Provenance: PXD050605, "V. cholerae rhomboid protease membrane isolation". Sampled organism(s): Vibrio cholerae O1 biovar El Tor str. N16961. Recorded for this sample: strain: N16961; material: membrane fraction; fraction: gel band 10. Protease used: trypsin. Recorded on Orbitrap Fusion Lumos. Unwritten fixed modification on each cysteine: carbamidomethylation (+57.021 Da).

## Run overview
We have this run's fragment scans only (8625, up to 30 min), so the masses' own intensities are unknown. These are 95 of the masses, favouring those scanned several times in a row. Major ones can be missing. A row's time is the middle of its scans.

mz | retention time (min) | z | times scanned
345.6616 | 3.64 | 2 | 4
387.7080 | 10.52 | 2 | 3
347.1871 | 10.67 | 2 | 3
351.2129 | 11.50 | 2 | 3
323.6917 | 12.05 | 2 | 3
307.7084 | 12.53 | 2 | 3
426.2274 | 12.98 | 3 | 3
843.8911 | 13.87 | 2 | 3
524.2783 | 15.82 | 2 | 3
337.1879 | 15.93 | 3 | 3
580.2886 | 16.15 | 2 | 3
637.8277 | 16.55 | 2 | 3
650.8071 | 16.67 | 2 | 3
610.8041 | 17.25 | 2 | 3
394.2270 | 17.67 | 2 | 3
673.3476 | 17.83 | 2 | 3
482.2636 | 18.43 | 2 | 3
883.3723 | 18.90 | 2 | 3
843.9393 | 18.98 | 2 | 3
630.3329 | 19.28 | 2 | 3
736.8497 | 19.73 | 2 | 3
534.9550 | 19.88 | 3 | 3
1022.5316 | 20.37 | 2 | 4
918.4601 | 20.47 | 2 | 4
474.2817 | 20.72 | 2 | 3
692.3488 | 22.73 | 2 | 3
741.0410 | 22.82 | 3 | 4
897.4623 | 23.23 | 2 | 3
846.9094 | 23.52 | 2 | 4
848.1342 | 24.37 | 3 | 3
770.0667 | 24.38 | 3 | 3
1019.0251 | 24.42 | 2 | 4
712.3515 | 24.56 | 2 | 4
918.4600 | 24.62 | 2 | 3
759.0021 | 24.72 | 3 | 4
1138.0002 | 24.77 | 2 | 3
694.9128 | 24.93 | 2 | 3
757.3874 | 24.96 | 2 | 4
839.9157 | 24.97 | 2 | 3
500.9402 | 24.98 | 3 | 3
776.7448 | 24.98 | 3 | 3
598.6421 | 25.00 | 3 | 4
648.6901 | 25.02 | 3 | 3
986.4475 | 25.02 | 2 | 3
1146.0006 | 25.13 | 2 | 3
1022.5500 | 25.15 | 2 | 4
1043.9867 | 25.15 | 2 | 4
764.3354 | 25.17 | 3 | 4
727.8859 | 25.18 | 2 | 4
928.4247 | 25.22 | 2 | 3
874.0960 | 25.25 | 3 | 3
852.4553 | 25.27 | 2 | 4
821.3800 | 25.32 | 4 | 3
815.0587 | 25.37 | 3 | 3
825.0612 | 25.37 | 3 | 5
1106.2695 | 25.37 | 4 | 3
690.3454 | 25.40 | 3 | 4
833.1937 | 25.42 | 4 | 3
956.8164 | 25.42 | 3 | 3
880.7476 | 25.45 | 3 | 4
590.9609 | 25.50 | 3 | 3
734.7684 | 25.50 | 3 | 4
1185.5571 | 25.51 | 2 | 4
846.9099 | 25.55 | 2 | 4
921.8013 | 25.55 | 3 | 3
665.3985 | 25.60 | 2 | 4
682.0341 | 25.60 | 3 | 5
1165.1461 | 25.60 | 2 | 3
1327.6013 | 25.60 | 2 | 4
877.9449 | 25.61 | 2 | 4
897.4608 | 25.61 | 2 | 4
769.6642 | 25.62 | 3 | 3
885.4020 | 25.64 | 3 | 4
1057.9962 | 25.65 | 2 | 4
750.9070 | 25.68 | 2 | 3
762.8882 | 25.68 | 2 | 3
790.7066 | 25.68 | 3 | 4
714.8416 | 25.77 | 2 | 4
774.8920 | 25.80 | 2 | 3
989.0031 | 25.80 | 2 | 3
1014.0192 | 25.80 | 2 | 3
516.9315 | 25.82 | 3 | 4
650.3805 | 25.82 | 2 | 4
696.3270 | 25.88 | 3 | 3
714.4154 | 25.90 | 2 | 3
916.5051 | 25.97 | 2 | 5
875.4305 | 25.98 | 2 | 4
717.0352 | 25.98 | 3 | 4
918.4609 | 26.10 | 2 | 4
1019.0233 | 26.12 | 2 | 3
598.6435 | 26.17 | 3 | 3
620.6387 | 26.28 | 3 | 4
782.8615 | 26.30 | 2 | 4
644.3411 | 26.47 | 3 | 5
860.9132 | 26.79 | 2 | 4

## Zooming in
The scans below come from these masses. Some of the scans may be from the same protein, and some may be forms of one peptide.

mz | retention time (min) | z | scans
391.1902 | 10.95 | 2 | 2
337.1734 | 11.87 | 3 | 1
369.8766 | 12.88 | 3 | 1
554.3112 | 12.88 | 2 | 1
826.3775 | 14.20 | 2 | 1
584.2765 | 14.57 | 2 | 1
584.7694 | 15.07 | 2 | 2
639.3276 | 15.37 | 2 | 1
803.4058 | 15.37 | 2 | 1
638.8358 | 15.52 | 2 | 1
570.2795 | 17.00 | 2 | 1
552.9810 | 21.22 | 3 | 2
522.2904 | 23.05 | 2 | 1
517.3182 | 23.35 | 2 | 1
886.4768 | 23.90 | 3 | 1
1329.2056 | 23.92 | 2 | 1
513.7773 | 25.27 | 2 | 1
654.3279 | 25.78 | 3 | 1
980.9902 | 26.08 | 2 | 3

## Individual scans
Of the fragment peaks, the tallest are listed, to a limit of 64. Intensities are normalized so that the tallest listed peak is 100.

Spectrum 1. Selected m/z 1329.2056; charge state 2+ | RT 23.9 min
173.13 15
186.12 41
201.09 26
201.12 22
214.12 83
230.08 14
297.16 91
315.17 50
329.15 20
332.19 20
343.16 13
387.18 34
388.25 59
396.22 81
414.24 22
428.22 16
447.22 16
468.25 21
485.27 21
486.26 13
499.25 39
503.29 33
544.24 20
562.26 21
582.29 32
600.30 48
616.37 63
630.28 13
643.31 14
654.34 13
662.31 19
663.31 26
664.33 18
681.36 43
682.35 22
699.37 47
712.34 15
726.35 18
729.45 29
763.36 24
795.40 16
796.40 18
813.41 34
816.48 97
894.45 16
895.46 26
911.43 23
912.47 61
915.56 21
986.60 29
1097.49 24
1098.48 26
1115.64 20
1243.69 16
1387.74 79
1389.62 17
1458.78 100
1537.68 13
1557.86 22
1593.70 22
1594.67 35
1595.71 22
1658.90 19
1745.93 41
Putative peptide: NVTVADVNVSTVAGSQEAVSILDGALK - 0.99
Fragment annotation: 173.13 [internal VT-CO] | 186.12 [a2+] | 201.12 [internal VT] | 214.12 [b2+] | 297.16 [b3-H2O+] | 315.17 [b3+] | 329.15 [internal DVN] | 388.25 [y4+] | 396.22 [b4-H2O+] | 414.24 [b4+] | 468.25 [b5-NH3+] | 485.27 [b5+] | 486.26 [y5-NH3+] | 503.29 [y5+] | 582.29 [b6-H2O+] | 600.30 [b6+] | 616.37 [y6+] | 681.36 [b7-H2O+] | 682.35 [b7-NH3+] | 699.37 [b7+] | 729.45 [y7+] | 795.40 [b8-H2O+] | 796.40 [b8-NH3+] | 813.41 [b8+] | 816.48 [y8+] | 895.46 [b9-NH3+] | 912.47 [b9+] | 915.56 [y9+] | 986.60 [y10+] | 1115.64 [y11+] | 1243.69 [y12+] | 1387.74 [y14+] | 1458.78 [y15+] | 1557.86 [y16+] | 1658.90 [y17+] | 1745.93 [y18+]
Probable second peptide in the scan: AEINDSLYGVGFYEGEFTTNDQGK, 2+, precursor 1327.61. Ions: 201.09 [b2+] | 332.19 [y3+] | 428.22 [b4+] | 447.22 [y4+] | 662.31 [y6+] | 763.36 [y7+]

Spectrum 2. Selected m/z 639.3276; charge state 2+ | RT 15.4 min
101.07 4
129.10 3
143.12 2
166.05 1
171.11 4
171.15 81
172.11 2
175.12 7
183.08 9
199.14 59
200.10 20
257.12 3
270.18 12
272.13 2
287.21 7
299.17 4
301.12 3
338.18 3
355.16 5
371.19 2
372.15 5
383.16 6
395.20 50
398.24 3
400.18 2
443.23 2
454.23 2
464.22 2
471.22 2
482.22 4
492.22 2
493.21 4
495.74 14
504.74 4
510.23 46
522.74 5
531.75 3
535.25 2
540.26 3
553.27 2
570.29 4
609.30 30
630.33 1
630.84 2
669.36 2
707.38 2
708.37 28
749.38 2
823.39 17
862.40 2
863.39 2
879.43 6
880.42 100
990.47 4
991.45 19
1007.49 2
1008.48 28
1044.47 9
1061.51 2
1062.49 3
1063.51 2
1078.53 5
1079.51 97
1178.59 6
Putative peptide: VVAQGDVVN[Deamidated]GYR - 0.99
Fragment annotation: 101.07 [imm(Q)] | 143.12 [internal VA-CO] | 171.11 [internal VA] | 171.15 [a2+] | 172.11 [internal AQ-CO] | 175.12 [y1+] | 199.14 [b2+] | 200.10 [internal AQ] | 257.12 [internal AQG] | 270.18 [b3+] | 272.13 [internal GDV] | 299.17 [internal VAQ] | 301.12 [internal QGD] | 338.18 [y2+] | 371.19 [internal GDVV] | 372.15 [internal AQGD] | 395.20 [y3+] | 398.24 [b4+] | 400.18 [internal QGDV] | 492.22 [y4-H2O+] | 493.21 [y4-NH3+] | 495.74 [y9-H2O++] | 504.74 [y9++] | 510.23 [y4+] | 531.75 [y10-NH3++] | 540.26 [y10++] | 570.29 [b6+] | 609.30 [y5+] | 630.33 [precursor-H2O++] | 669.36 [b7+] | 708.37 [y6+] | 823.39 [y7+] | 862.40 [y8-H2O+] | 863.39 [y8-NH3+] | 880.42 [y8+] | 990.47 [y9-H2O+] | 991.45 [y9-NH3+] | 1008.48 [y9+] | 1061.51 [y10-H2O+] | 1062.49 [y10-NH3+] | 1079.51 [y10+] | 1178.59 [y11+]

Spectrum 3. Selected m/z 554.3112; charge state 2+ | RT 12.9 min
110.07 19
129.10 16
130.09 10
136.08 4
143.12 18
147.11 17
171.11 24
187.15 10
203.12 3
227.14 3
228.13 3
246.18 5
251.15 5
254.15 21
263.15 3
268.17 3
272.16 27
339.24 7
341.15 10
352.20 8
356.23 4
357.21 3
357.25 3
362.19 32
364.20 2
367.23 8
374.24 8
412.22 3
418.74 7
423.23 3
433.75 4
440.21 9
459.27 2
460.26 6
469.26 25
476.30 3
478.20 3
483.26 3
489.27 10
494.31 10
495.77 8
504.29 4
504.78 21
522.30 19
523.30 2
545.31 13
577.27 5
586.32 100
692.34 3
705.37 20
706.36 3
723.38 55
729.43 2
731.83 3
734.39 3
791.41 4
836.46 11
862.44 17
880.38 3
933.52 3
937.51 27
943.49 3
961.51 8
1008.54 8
Putative peptide: VATIHPDQVK - 0.99
Fragment annotation: 110.07 [imm(H)] | 129.10 [y1-H2O+] | 130.09 [y1-NH3+] | 143.12 [a2+] | 147.11 [y1+] | 171.11 [b2+] | 228.13 [internal QV] | 246.18 [y2+] | 251.15 [internal IH] | 254.15 [b3-H2O+] | 272.16 [b3+] | 341.15 [internal PDQ] | 352.20 [internal TIH] | 356.23 [y3-H2O+] | 357.21 [y3-NH3+] | 362.19 [y6++] | 367.23 [b4-H2O+] | 374.24 [y3+] | 418.74 [y7++] | 423.23 [internal ATIH] | 440.21 [internal PDQV] | 460.26 [y8-H2O++] | 469.26 [y8++] | 478.20 [internal HPDQ] | 489.27 [y4+] | 494.31 [a5+] | 495.77 [y9-H2O++] | 504.29 [b5-H2O+] | 504.78 [y9++] | 522.30 [b5+] | 545.31 [precursor-H2O++] | 586.32 [y5+] | 705.37 [y6-H2O+] | 723.38 [y6+] | 734.39 [b7+] | 836.46 [y7+] | 862.44 [b8+] | 933.52 [a9+] | 937.51 [y8+] | 961.51 [b9+] | 1008.54 [y9+]

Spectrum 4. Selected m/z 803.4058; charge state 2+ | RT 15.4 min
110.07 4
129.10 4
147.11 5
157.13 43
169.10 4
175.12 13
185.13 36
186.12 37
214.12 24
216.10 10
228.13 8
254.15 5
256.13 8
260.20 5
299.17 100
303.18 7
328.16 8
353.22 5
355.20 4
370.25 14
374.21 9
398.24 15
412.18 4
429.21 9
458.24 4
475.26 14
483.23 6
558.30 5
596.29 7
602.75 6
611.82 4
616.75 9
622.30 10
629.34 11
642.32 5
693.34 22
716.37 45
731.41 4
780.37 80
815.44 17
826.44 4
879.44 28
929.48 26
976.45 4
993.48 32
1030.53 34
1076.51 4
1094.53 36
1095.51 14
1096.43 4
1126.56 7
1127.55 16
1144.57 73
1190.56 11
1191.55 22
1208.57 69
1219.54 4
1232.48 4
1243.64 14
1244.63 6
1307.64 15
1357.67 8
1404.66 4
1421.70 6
Putative peptide: AINVNTNVSAM[Oxidation]TAQR - 0.99
Fragment annotation: 157.13 [a2+] | 175.12 [y1+] | 185.13 [b2+] | 186.12 [internal NV-CO] | 214.12 [internal NV] | 216.10 [internal NT] | 228.13 [internal IN] | 299.17 [b3+] | 303.18 [y2+] | 328.16 [internal NVN] | 370.25 [a4+] | 374.21 [y3+] | 398.24 [b4+] | 429.21 [internal NVNT] | 458.24 [y4-NH3+] | 475.26 [y4+] | 558.30 [y5-CH4SO+] | 622.30 [y5+] | 629.34 [y6-CH4SO+] | 693.34 [y6+] | 716.37 [y7-CH4SO+] | 780.37 [y7+] | 815.44 [y8-CH4SO+] | 826.44 [b8+] | 879.44 [y8+] | 929.48 [y9-CH4SO+] | 976.45 [y9-NH3+] | 993.48 [y9+] | 1030.53 [y10-CH4SO+] | 1076.51 [y10-H2O+] | 1094.53 [y10+] | 1144.57 [y11-CH4SO+] | 1190.56 [y11-H2O+] | 1191.55 [y11-NH3+] | 1208.57 [y11+] | 1243.64 [y12-CH4SO+] | 1307.64 [y12+] | 1357.67 [y13-CH4SO+] | 1404.66 [y13-NH3+]

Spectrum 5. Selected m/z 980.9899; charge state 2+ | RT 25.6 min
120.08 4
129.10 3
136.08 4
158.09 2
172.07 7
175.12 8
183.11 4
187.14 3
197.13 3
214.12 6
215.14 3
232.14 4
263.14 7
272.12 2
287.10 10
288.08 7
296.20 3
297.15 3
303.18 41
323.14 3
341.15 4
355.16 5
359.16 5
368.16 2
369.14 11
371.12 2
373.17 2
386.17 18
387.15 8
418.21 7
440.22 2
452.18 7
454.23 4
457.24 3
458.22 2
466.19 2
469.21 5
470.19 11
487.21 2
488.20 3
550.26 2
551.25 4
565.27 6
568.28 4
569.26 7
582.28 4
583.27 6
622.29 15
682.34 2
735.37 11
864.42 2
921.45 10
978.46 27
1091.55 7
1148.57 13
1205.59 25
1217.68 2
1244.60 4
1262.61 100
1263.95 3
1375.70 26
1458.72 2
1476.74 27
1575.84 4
Putative peptide: VNGDVTIGGGLGGEIGFDAGR - 0.99
Fragment annotation: 120.08 [imm(F)] | 158.09 [y1-NH3+] | 172.07 [internal NG] | 175.12 [y1+] | 187.14 [internal TI-CO] | 197.13 [internal TI-H2O] | 214.12 [b2+] | 215.14 [internal TI] | 232.14 [y2+] | 272.12 [internal GDV] | 287.10 [internal NGD] | 303.18 [y3+] | 368.16 [b4-H2O+] | 369.14 [b4-NH3+] | 373.17 [internal GDVT] | 386.17 [b4+] | 418.21 [y4+] | 565.27 [y5+] | 568.28 [b6-H2O+] | 569.26 [b6-NH3+] | 622.29 [y6+] | 682.34 [b7-NH3+] | 735.37 [y7+] | 864.42 [y8+] | 921.45 [y9+] | 978.46 [y10+] | 1091.55 [y11+] | 1148.57 [y12+] | 1205.59 [y13+] | 1244.60 [y14-H2O+] | 1262.61 [y14+] | 1375.70 [y15+] | 1458.72 [y16-H2O+] | 1476.74 [y16+]

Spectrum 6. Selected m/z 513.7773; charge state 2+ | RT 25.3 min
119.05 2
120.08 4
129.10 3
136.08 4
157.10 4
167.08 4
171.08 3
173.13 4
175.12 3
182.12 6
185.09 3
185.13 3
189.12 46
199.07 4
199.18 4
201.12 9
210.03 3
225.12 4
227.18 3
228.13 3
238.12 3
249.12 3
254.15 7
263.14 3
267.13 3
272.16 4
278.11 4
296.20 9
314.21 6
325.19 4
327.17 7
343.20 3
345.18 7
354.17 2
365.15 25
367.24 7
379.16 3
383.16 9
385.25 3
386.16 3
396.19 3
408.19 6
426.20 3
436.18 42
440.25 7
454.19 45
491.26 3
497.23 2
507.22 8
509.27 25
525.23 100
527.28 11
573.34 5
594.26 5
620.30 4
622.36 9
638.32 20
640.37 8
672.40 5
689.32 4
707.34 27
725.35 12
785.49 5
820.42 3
Putative peptide: [Gln->pyro-Glu]-QSPSAALSLLG - 0.99
Fragment annotation: 157.10 [internal SP-CO] | 167.08 [internal SP-H2O] | 171.08 [a2+] | 173.13 [internal LS-CO] | 185.09 [internal SP] | 185.13 [internal AL] | 189.12 [y2+] | 199.07 [b2+] | 199.18 [internal LL-CO] | 201.12 [internal LS] | 227.18 [internal LL] | 254.15 [internal ALS-H2O] | 272.16 [internal ALS] | 278.11 [b3-H2O+] | 296.20 [internal LSL-H2O] | 314.21 [internal LSL] | 327.17 [internal PSAA] | 343.20 [internal SAAL] | 365.15 [b4-H2O+] | 383.16 [b4+] | 385.25 [internal ALSL] | 426.20 [a5+] | 436.18 [b5-H2O+] | 440.25 [internal PSAAL] | 454.19 [b5+] | 497.23 [a6+] | 507.22 [b6-H2O+] | 525.23 [b6+] | 527.28 [internal PSAALS] | 620.30 [b7-H2O+] | 638.32 [b7+] | 707.34 [b8-H2O+] | 725.35 [b8+] | 820.42 [b9-H2O+]

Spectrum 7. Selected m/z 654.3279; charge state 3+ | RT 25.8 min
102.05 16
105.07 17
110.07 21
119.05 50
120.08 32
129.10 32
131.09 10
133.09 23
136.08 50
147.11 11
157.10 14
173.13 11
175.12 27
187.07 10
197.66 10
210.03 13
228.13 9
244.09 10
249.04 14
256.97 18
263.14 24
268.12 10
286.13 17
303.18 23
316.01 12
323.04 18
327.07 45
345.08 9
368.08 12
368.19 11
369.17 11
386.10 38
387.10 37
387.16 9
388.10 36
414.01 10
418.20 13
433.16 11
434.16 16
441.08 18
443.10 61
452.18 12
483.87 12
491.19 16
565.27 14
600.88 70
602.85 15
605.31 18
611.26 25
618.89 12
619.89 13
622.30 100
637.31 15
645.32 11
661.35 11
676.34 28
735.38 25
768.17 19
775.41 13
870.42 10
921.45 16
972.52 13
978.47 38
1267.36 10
Same neutral mass as scan 5, in a different charge state and at about the same time. The peaks in common include scan 5's y1+, y3+, y4+, y5+, y6+, y7+, y9+ and y10+.
Putative peptide: VNGDVTIGGGLGGEIGFDAGR - 0.90
Fragment annotation: 102.05 [imm(E)] | 120.08 [imm(F)] | 175.12 [y1+] | 228.13 [internal IGG] | 244.09 [internal GGE] | 303.18 [y3+] | 368.19 [y7++] | 418.20 [y4+] | 565.27 [y5+] | 622.30 [y6+] | 735.38 [y7+] | 870.42 [b10+] | 921.45 [y9+] | 978.47 [y10+]

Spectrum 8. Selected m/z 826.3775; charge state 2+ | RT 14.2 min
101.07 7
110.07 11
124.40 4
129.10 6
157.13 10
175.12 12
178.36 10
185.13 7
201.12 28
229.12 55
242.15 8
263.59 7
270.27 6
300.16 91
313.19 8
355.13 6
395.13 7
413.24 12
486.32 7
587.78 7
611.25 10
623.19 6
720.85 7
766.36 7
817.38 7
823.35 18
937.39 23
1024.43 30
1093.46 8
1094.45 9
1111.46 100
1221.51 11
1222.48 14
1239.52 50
Putative peptide: DLALQSSNGSNSSSER - 0.99
Fragment annotation: 101.07 [imm(Q)] | 157.13 [internal LA-CO] | 175.12 [y1+] | 185.13 [internal LA] | 201.12 [a2+] | 229.12 [b2+] | 300.16 [b3+] | 313.19 [internal ALQ] | 413.24 [b4+] | 611.25 [y12-H2O++] | 817.38 [precursor-H2O++] | 823.35 [y8+] | 937.39 [y9+] | 1024.43 [y10+] | 1093.46 [y11-H2O+] | 1094.45 [y11-NH3+] | 1111.46 [y11+] | 1221.51 [y12-H2O+] | 1222.48 [y12-NH3+] | 1239.52 [y12+]

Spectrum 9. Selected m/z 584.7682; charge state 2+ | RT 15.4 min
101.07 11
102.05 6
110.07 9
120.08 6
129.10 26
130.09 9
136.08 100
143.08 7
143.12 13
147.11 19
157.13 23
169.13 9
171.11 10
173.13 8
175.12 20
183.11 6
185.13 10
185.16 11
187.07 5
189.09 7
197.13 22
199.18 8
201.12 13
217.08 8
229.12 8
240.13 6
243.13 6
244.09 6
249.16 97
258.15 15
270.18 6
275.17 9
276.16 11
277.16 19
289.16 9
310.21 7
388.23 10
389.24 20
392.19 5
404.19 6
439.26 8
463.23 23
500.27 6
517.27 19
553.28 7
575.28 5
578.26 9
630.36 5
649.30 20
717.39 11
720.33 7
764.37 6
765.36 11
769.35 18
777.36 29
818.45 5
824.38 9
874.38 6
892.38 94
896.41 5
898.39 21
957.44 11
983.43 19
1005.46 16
Putative peptide: YLN[Deamidated]GAADGMQK - 0.99
Fragment annotation: 101.07 [imm(Q)] | 129.10 [y1-H2O+] | 130.09 [y1-NH3+] | 136.08 [imm(Y)] | 143.08 [internal AA] | 147.11 [y1+] | 187.07 [internal AD] | 201.12 [internal LN[Deamidated]-CO] | 229.12 [internal LN[Deamidated]] | 244.09 [internal N[Deamidated]GA] | 249.16 [a2+] | 258.15 [y2-NH3+] | 275.17 [y2+] | 277.16 [b2+] | 392.19 [b3+] | 463.23 [y4+] | 578.26 [y5+] | 649.30 [y6+] | 720.33 [y7+] | 777.36 [y8+] | 874.38 [y9-H2O+] | 892.38 [y9+] | 1005.46 [y10+]

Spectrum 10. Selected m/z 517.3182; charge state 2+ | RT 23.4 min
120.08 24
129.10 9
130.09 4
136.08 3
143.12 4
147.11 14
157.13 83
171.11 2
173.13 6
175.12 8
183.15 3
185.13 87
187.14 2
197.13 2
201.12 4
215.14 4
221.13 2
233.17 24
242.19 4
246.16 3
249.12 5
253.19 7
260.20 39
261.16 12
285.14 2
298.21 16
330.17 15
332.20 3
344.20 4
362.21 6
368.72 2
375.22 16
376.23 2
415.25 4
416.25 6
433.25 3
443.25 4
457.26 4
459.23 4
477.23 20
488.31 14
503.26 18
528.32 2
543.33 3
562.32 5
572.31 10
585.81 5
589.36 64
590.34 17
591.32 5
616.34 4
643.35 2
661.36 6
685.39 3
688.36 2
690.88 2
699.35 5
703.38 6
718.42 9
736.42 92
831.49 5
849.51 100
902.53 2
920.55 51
Putative peptide: LALFTLDIK - 0.99
Fragment annotation: 120.08 [imm(F)] | 129.10 [y1-H2O+] | 130.09 [y1-NH3+] | 147.11 [y1+] | 157.13 [a2+] | 185.13 [b2+] | 187.14 [internal TL-CO] | 197.13 [internal TL-H2O] | 215.14 [internal TL] | 221.13 [internal FT-CO] | 233.17 [internal LF-CO] | 242.19 [y2-H2O+] | 249.12 [internal FT] | 260.20 [y2+] | 261.16 [internal LF] | 298.21 [b3+] | 330.17 [internal TLD] | 332.20 [internal ALF] | 344.20 [internal LFT-H2O] | 362.21 [internal LFT] | 368.72 [y6++] | 375.22 [y3+] | 416.25 [y7-H2O++] | 433.25 [internal ALFT] | 443.25 [internal TLDI] | 477.23 [internal FTLD] | 488.31 [y4+] | 528.32 [b5-H2O+] | 589.36 [y5+] | 718.42 [y6-H2O+] | 736.42 [y6+] | 831.49 [y7-H2O+] | 849.51 [y7+] | 902.53 [y8-H2O+] | 920.55 [y8+]
Probable second peptide in the scan: FHATELFSLGAEAR, 3+, precursor 516.93. Ions: 175.12 [y1+] | 246.16 [y2+] | 285.14 [b2+] | 503.26 [y5+] | 616.34 [y6+] | 699.35 [b6+] | 703.38 [y7+]

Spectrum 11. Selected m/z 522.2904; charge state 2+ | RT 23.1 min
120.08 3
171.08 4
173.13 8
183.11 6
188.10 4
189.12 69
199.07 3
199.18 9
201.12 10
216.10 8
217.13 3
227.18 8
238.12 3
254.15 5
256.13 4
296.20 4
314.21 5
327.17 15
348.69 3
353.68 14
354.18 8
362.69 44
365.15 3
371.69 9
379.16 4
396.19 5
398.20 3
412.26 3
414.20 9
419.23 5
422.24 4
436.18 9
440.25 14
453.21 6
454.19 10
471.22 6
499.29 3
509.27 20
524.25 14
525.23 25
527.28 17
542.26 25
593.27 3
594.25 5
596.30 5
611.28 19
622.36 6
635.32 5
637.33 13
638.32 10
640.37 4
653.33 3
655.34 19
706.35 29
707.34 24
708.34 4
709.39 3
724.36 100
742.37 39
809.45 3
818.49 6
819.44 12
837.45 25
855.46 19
Against scan 6, this peptide measures about 17.03 Da heavier. The peaks in common include that scan's y2+. Moved by the same mass: that scan's b2+ to 216.10, b5+ to 471.22, b6+ to 542.26, b7+ to 655.34, b8+ to 742.37.
Putative peptide: QSPSAALSLLG - 0.99
Fragment annotation: 173.13 [internal LS-CO] | 183.11 [internal LS-H2O] | 188.10 [a2+] | 189.12 [y2+] | 199.07 [b2-NH3+] | 199.18 [internal LL-CO] | 201.12 [internal LS] | 216.10 [b2+] | 227.18 [internal LL] | 238.12 [internal PSA-H2O] | 256.13 [internal PSA] | 296.20 [internal LSL-H2O] | 314.21 [internal LSL] | 327.17 [internal PSAA] | 440.25 [internal PSAAL] | 453.21 [b5-H2O+] | 454.19 [b5-NH3+] | 471.22 [b5+] | 524.25 [b6-H2O+] | 525.23 [b6-NH3+] | 527.28 [internal PSAALS] | 542.26 [b6+] | 637.33 [b7-H2O+] | 638.32 [b7-NH3+] | 655.34 [b7+] | 724.36 [b8-H2O+] | 742.37 [b8+] | 837.45 [b9-H2O+] | 855.46 [b9+]

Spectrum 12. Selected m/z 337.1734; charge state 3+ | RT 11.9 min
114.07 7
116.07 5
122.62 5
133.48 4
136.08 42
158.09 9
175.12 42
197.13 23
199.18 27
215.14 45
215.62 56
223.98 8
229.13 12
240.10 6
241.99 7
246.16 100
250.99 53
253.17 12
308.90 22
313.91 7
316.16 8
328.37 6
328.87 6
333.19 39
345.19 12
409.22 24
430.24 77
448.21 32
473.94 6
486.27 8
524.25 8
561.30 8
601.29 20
Putative peptide: IRDTDYAR - 0.99
Fragment annotation: 136.08 [imm(Y)] | 158.09 [y1-NH3+] | 175.12 [y1+] | 229.13 [y2-NH3+] | 246.16 [y2+] | 253.17 [b2-NH3+] | 409.22 [y3+] | 486.27 [b4+] | 524.25 [y4+] | 601.29 [b5+]

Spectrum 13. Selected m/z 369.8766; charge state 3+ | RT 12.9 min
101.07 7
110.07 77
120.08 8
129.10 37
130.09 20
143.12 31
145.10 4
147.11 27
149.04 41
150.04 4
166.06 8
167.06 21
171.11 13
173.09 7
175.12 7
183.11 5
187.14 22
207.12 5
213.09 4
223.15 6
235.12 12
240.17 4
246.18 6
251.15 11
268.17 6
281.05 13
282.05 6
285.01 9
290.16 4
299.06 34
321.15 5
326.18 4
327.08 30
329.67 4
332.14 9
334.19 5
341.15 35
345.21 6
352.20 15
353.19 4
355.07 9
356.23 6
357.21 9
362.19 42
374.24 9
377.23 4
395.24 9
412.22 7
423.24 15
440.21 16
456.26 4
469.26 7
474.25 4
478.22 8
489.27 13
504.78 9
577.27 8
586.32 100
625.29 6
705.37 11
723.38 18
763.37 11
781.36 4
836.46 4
Same neutral mass as scan 3, at another charge and at about the same time. Recurring here: scan 3's y3+, y4+, y5+, y6+, y6++, y7+, y8++ and y9++.
Putative peptide: VATIHPDQVK - 0.99
Fragment annotation: 101.07 [imm(Q)] | 110.07 [imm(H)] | 129.10 [y1-H2O+] | 130.09 [y1-NH3+] | 143.12 [a2+] | 145.10 [internal AT-CO] | 147.11 [y1+] | 171.11 [b2+] | 173.09 [internal AT] | 207.12 [internal HP-CO] | 213.09 [internal PD] | 223.15 [internal IH-CO] | 235.12 [internal HP] | 246.18 [y2+] | 251.15 [internal IH] | 334.19 [internal TIH-H2O] | 341.15 [internal PDQ] | 352.20 [internal TIH] | 356.23 [y3-H2O+] | 357.21 [y3-NH3+] | 362.19 [y6++] | 374.24 [y3+] | 423.24 [internal ATIH] | 440.21 [internal PDQV] | 469.26 [y8++] | 489.27 [y4+] | 504.78 [y9++] | 586.32 [y5+] | 705.37 [y6-H2O+] | 723.38 [y6+] | 836.46 [y7+]

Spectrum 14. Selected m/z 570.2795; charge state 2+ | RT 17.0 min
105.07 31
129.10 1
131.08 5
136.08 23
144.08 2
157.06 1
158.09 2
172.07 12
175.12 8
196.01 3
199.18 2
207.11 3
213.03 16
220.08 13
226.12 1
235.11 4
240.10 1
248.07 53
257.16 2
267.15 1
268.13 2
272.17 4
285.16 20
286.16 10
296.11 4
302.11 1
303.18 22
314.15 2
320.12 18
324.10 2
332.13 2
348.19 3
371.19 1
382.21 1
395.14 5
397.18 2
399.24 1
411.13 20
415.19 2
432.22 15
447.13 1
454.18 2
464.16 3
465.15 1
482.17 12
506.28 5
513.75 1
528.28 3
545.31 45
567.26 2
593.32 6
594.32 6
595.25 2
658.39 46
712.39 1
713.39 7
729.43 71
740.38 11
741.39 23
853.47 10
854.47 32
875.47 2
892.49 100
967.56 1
Putative peptide: SCYAIIEQR - 0.99
Fragment annotation: 136.08 [imm(Y)] | 158.09 [y1-NH3+] | 175.12 [y1+] | 207.11 [internal YA-CO] | 220.08 [a2+] | 235.11 [internal YA] | 248.07 [b2+] | 296.11 [internal CY-CO] | 303.18 [y2+] | 324.10 [internal CY] | 348.19 [internal YAI] | 371.19 [internal IEQ] | 395.14 [internal CYA] | 411.13 [b3+] | 415.19 [y3-NH3+] | 432.22 [y3+] | 454.18 [a4+] | 464.16 [b4-H2O+] | 482.17 [b4+] | 528.28 [y4-NH3+] | 545.31 [y4+] | 567.26 [a5+] | 595.25 [b5+] | 658.39 [y5+] | 729.43 [y6+] | 875.47 [y7-NH3+] | 892.49 [y7+]
Probable second peptide in the scan: NGIIFSPHPR, 2+, precursor 569.31. Ions: 172.07 [b2+] | 272.17 [y2+] | 285.16 [b3+] | 506.28 [y4+] | 593.32 [y5+] | 740.38 [y6+] | 853.47 [y7+]

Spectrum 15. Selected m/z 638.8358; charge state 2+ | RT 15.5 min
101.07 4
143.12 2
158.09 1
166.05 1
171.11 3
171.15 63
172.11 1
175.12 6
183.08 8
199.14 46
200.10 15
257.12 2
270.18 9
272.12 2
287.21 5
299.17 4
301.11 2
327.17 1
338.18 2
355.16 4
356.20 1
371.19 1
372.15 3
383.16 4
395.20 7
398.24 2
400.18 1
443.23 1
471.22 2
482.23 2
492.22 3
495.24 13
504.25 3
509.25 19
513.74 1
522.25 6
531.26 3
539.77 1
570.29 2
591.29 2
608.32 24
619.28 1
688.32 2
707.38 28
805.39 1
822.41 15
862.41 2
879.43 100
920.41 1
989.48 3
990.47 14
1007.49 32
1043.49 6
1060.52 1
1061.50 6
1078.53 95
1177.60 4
Relative to scan 2, the neutral mass is about 0.98 Da lighter. Recurring here: scan 2's b2+, b3+, b4+, b6+, y1+, y2+ and y3+. Shifted by that mass: that scan's y4+ to 509.25, y5+ to 608.32, y6+ to 707.38, y7+ to 822.41, y8+ to 879.43.
Putative peptide: VVAQGDVVNGYR - 0.99
Fragment annotation: 101.07 [imm(Q)] | 143.12 [internal VA-CO] | 158.09 [y1-NH3+] | 171.11 [internal VA] | 171.15 [a2+] | 172.11 [internal AQ-CO] | 175.12 [y1+] | 199.14 [b2+] | 200.10 [internal AQ] | 257.12 [internal AQG] | 270.18 [b3+] | 272.12 [internal GDV] | 299.17 [internal VAQ] | 301.11 [internal QGD] | 338.18 [y2+] | 371.19 [internal GDVV] | 372.15 [internal AQGD] | 395.20 [y3+] | 398.24 [b4+] | 400.18 [internal QGDV] | 492.22 [y4-NH3+] | 495.24 [y9-H2O++] | 504.25 [y9++] | 509.25 [y4+] | 531.26 [y10-NH3++] | 539.77 [y10++] | 570.29 [b6+] | 591.29 [y5-NH3+] | 608.32 [y5+] | 707.38 [y6+] | 805.39 [y7-NH3+] | 822.41 [y7+] | 862.41 [y8-NH3+] | 879.43 [y8+] | 989.48 [y9-H2O+] | 990.47 [y9-NH3+] | 1007.49 [y9+] | 1060.52 [y10-H2O+] | 1061.50 [y10-NH3+] | 1078.53 [y10+] | 1177.60 [y11+]

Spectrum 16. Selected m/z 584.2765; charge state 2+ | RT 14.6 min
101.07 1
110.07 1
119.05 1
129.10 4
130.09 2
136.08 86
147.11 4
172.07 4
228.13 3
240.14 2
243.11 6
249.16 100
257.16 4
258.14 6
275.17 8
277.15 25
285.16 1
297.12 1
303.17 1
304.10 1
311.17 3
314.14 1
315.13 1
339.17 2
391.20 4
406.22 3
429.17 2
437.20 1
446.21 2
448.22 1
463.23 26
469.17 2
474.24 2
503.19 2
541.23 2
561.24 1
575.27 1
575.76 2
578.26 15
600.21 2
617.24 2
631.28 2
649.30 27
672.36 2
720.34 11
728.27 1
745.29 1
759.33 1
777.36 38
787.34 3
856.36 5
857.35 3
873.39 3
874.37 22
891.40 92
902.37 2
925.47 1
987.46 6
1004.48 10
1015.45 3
Relative to scan 9, this peptide measures about 0.98 Da lighter. The peaks in common include scan 9's b2+, y1+, y2+, y4+, y5+, y6+, y7+ and y8+. Shifted by that mass: scan 9's b3+ to 391.20, y9+ to 891.40, y10+ to 1004.48.
Putative peptide: YLNGAADGMQK - 0.99
Fragment annotation: 101.07 [imm(Q)] | 129.10 [y1-H2O+] | 130.09 [y1-NH3+] | 136.08 [imm(Y)] | 147.11 [y1+] | 172.07 [internal NG] | 228.13 [internal LN] | 243.11 [internal NGA] | 249.16 [a2+] | 257.16 [y2-H2O+] | 258.14 [y2-NH3+] | 275.17 [y2+] | 277.15 [b2+] | 285.16 [internal LNG] | 304.10 [internal DGM] | 314.14 [internal NGAA] | 315.13 [internal GAAD] | 391.20 [b3+] | 437.20 [y9-H2O++] | 446.21 [y9++] | 448.22 [b4+] | 463.23 [y4+] | 561.24 [y5-NH3+] | 575.27 [precursor-H2O++] | 575.76 [precursor-NH3++] | 578.26 [y5+] | 649.30 [y6+] | 720.34 [y7+] | 777.36 [y8+] | 873.39 [y9-H2O+] | 874.37 [y9-NH3+] | 891.40 [y9+] | 987.46 [y10-NH3+] | 1004.48 [y10+]

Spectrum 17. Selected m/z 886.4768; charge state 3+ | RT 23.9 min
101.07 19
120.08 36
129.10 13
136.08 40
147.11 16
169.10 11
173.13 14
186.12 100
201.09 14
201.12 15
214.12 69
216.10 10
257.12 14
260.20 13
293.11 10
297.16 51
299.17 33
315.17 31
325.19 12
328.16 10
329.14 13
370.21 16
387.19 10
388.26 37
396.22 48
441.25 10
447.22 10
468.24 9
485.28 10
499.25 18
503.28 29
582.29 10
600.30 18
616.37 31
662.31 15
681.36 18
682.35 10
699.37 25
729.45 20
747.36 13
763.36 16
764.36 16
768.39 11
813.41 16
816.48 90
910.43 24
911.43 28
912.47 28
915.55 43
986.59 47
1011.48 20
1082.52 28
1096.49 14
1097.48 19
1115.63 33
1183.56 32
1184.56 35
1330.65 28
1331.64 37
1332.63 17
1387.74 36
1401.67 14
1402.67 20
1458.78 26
The same neutral mass as scan 1, in a different charge state and at about the same time. Recurring here: that scan's y6+, y7+, y8+, y9+, y10+, y11+, y14+ and y15+.
Putative peptide: NVTVADVNVSTVAGSQEAVSILDGALK - 0.90
Fragment annotation: 101.07 [imm(Q)] | 129.10 [y1-H2O+] | 147.11 [y1+] | 173.13 [internal VT-CO] | 186.12 [a2+] | 201.09 [internal EA] | 201.12 [internal VT] | 214.12 [b2+] | 216.10 [internal SQ] | 260.20 [y2+] | 297.16 [b3-H2O+] | 315.17 [b3+] | 329.14 [internal DVN] | 387.19 [internal TVAD] | 388.26 [y4+] | 396.22 [b4-H2O+] | 468.24 [b5-NH3+] | 485.28 [b5+] | 503.28 [y5+] | 582.29 [b6-H2O+] | 600.30 [b6+] | 616.37 [y6+] | 681.36 [b7-H2O+] | 699.37 [b7+] | 729.45 [y7+] | 813.41 [b8+] | 816.48 [y8+] | 915.55 [y9+] | 986.59 [y10+] | 1115.63 [y11+] | 1387.74 [y14+] | 1458.78 [y15+]
Probable second peptide in the scan: LGQAAFTATYNNAETAK, 2+, precursor 885.94. Ions: 299.17 [b3+] | 370.21 [b4+] | 441.25 [b5+] | 747.36 [y7+] | 910.43 [y8+] | 1011.48 [y9+] | 1082.52 [y10+] | 1183.56 [y11+] | 1401.67 [y13+]

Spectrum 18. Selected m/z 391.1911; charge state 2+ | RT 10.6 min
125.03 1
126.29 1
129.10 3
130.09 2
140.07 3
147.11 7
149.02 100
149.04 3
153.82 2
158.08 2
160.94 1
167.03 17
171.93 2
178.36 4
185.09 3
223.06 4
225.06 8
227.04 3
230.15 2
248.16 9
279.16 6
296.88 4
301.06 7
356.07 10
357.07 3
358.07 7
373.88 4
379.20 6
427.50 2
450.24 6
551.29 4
Putative peptide: ETTAMTK - 0.99
Fragment annotation: 129.10 [y1-H2O+] | 130.09 [y1-NH3+] | 147.11 [y1+] | 230.15 [y2-H2O+] | 248.16 [y2+] | 379.20 [y3+] | 450.24 [y4+] | 551.29 [y5+]

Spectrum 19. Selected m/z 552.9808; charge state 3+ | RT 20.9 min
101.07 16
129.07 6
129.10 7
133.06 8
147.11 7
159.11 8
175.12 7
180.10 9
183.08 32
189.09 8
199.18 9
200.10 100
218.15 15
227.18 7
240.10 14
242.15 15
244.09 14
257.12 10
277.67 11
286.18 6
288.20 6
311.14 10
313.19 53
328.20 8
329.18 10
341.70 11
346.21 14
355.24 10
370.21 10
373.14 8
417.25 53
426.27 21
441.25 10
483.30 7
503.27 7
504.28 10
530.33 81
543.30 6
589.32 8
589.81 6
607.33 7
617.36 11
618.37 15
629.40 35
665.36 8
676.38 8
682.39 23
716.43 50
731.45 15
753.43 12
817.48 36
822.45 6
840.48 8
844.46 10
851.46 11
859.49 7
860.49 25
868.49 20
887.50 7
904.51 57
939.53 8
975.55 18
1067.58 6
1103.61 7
Putative peptide: AQILQQASTSVLAQAK - 0.99
Fragment annotation: 101.07 [imm(Q)] | 129.10 [y1-H2O+] | 147.11 [y1+] | 183.08 [b2-NH3+] | 189.09 [internal ST] | 199.18 [internal IL-CO] | 200.10 [b2+] | 218.15 [y2+] | 227.18 [internal IL] | 242.15 [internal QI] | 257.12 [internal QQ] | 313.19 [b3+] | 328.20 [y3-H2O+] | 329.18 [y3-NH3+] | 346.21 [y3+] | 355.24 [internal QIL] | 370.21 [internal LQQ] | 417.25 [y4+] | 426.27 [b4+] | 441.25 [internal LQQA] | 530.33 [y5+] | 543.30 [y11-H2O++] | 607.33 [y12-H2O++] | 629.40 [y6+] | 665.36 [b6-NH3+] | 682.39 [b6+] | 716.43 [y7+] | 753.43 [b7+] | 817.48 [y8+] | 822.45 [b8-H2O+] | 904.51 [y9+] | 975.55 [y10+] | 1103.61 [y11+]
Probable second peptide in the scan: DQELLSEIR, 2+, precursor 551.79. Ions: 175.12 [y1+] | 244.09 [b2+] | 288.20 [y2+] | 373.14 [b3+] | 504.28 [y4+] | 617.36 [y5+] | 859.49 [y7+]

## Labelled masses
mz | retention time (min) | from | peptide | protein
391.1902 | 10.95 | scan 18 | ETTAMTK | flaB
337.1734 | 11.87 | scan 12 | IRDTDYAR | flaB
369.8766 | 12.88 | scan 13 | VATIHPDQVK | MSHA biogenesis protein MshK (H9L4T2)
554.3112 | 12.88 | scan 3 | VATIHPDQVK | MSHA biogenesis protein MshK (H9L4T2)
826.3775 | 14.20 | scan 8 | DLALQSSNGSNSSSER | flaB
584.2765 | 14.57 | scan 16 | YLNGAADGMQK | flaB
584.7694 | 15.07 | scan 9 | YLN[Deamidated]GAADGMQK | flaB
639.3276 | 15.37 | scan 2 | VVAQGDVVN[Deamidated]GYR | MSHA biogenesis protein MshK (H9L4T2)
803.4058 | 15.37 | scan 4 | AINVNTNVSAM[Oxidation]TAQR | flaB
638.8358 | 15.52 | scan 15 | VVAQGDVVNGYR | MSHA biogenesis protein MshK (H9L4T2)
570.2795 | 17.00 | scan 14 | SCYAIIEQR | MSHA biogenesis protein MshK (H9L4T2)
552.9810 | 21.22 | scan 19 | AQILQQASTSVLAQAK | flaB
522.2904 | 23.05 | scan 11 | QSPSAALSLLG | flaB
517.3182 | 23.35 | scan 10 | LALFTLDIK | MSHA biogenesis protein MshK (H9L4T2)
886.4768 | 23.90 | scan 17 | NVTVADVNVSTVAGSQEAVSILDGALK | flaB
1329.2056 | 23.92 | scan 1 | NVTVADVNVSTVAGSQEAVSILDGALK | flaB
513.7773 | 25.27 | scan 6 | [Gln->pyro-Glu]-QSPSAALSLLG | flaB
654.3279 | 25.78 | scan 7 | VNGDVTIGGGLGGEIGFDAGR | flaB
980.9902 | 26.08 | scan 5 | VNGDVTIGGGLGGEIGFDAGR | flaB

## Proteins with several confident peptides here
- Scans 1, 4, 5, 6, 7, 8, 9, 11, 12, 16, 17, 18 and 19: 9 peptides of Flagellin B (flaB, P0C6C4). These scans cover residues 2-27, 94-109, 251-298 and 335-376 of its 376 residues.
- Scans 2, 3, 10, 13, 14 and 15: 4 peptides of MSHA biogenesis protein MshK (VC_0401, H9L4T2). These scans cover residues 56-86 and 96-104 of its 105 residues.